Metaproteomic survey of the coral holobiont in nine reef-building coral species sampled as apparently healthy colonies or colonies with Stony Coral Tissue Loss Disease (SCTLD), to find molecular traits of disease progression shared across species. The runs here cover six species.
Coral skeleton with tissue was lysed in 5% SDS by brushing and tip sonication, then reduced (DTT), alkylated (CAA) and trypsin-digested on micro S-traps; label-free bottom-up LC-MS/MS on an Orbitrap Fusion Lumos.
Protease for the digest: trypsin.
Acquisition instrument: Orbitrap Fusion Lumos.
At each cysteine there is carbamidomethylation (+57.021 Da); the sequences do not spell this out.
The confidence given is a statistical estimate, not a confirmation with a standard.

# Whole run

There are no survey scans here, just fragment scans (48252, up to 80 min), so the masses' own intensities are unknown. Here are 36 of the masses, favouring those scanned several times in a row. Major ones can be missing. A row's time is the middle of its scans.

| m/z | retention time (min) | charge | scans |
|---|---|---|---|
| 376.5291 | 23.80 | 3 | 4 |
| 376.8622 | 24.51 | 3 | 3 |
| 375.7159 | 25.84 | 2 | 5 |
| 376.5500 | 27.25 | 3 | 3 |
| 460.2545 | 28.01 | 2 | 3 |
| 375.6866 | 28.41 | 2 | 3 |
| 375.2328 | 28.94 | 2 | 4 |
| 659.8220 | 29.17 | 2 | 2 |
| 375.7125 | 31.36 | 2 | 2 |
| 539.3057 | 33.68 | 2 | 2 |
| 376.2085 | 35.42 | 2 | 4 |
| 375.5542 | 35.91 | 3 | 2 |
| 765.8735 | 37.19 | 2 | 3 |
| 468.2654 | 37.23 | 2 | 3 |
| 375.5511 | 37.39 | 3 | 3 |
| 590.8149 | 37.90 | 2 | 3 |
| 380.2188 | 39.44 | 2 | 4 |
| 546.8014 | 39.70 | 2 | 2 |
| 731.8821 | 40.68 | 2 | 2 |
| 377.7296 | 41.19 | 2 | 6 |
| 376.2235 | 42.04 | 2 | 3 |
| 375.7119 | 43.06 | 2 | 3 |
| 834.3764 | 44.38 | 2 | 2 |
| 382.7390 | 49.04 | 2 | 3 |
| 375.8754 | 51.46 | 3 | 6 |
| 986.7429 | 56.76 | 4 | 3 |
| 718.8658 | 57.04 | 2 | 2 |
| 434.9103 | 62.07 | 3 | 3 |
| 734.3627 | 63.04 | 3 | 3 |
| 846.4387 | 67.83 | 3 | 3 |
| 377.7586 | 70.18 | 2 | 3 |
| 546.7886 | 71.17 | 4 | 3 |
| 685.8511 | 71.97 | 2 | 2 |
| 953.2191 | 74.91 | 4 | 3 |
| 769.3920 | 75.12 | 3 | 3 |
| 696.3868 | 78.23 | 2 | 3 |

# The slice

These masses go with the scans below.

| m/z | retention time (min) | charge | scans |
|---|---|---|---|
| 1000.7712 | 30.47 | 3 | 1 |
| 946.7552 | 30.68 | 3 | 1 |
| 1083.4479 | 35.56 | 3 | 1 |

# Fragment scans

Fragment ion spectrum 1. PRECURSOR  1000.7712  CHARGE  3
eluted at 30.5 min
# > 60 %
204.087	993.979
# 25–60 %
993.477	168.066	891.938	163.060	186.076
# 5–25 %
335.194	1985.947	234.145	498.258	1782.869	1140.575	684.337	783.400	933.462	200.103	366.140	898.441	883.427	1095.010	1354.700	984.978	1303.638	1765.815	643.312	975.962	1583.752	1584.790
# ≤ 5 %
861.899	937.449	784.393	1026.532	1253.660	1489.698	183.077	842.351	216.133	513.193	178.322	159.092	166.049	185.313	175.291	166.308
Peaks accounted for: [(159.092, "y3-H2O++"), (168.066, "HexNAc-2H2O"), (183.077, "b2-NH3+"), (186.076, "HexNAc-H2O"), (200.103, "b2+"), (204.087, "HexNAc"), (216.133, "y2-H2O+"), (234.145, "y2+"), (335.194, "y3+"), (366.140, "HexHexNAc"), (498.258, "y4+"), (513.193, "b5-NH3+"), (643.312, "b6+"), (684.337, "y5+"), (783.400, "y6+"), (891.938, "Y0++"), (898.441, "y7+"), (993.477, "Y1++"), (993.979, "Y1++ M+1"), (1026.532, "y8+"), (1095.010, "Y2++"), (1140.575, "y9+"), (1253.660, "y10+"), (1354.700, "y11+"), (1782.869, "Y0+"), (1985.947, "Y1+")]
Rank 1: AQN[Glycan:HexNAc2Hex5]DTINKDVWYTSK via the M+1 peak
Match probability: 0.90

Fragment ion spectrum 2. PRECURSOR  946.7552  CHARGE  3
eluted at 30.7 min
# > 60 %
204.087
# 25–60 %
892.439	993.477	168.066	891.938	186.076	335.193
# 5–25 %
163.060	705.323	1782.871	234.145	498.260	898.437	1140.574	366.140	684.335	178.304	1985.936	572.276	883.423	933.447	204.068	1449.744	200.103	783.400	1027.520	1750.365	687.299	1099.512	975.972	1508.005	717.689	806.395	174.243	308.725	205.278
Peaks accounted for: [(168.066, "HexNAc-2H2O"), (186.076, "HexNAc-H2O"), (200.103, "b2+"), (204.087, "HexNAc"), (234.145, "y2+"), (335.193, "y3+"), (366.140, "HexHexNAc"), (498.260, "y4+"), (684.335, "y5+"), (783.400, "y6+"), (891.938, "Y0++"), (892.439, "Y0++ M+1"), (898.437, "y7+"), (993.477, "Y1++"), (1140.574, "y9+"), (1782.871, "Y0+"), (1985.936, "Y1+")]
Rank 1: AQN[Glycan:HexNAc2Hex4]DTINKDVWYTSK via the M+1 peak
Match probability: 0.90

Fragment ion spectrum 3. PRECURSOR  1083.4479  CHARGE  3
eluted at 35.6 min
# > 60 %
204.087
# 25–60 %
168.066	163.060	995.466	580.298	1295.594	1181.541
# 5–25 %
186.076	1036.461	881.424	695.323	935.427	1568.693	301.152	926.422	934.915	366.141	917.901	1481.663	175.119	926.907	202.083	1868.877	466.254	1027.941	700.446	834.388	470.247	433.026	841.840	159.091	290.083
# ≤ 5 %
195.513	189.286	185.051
Peaks accounted for: [(159.091, "W immonium"), (168.066, "HexNAc-2H2O"), (175.119, "y1+"), (186.076, "HexNAc-H2O"), (202.083, "b2+"), (204.087, "HexNAc"), (301.152, "b3+"), (366.141, "HexHexNAc"), (466.254, "y4+"), (580.298, "y5+"), (695.323, "y6+"), (834.388, "y14++"), (881.424, "y8+"), (934.915, "Y0++"), (995.466, "y9+"), (1036.461, "Y1++"), (1181.541, "y10+"), (1295.594, "y11+"), (1481.663, "y12+"), (1568.693, "y13+")]
Rank 1: SN[Glycan:HexNAc2Hex6]VSWNWNSVDNGPHR via the M+1 peak
Match probability: 0.90

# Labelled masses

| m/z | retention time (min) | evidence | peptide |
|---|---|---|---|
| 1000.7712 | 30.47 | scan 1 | AQN[Glycan:HexNAc2Hex5]DTINKDVWYTSK via the M+1 peak |
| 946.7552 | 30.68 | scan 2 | AQN[Glycan:HexNAc2Hex4]DTINKDVWYTSK via the M+1 peak |
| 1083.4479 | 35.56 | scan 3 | SN[Glycan:HexNAc2Hex6]VSWNWNSVDNGPHR via the M+1 peak |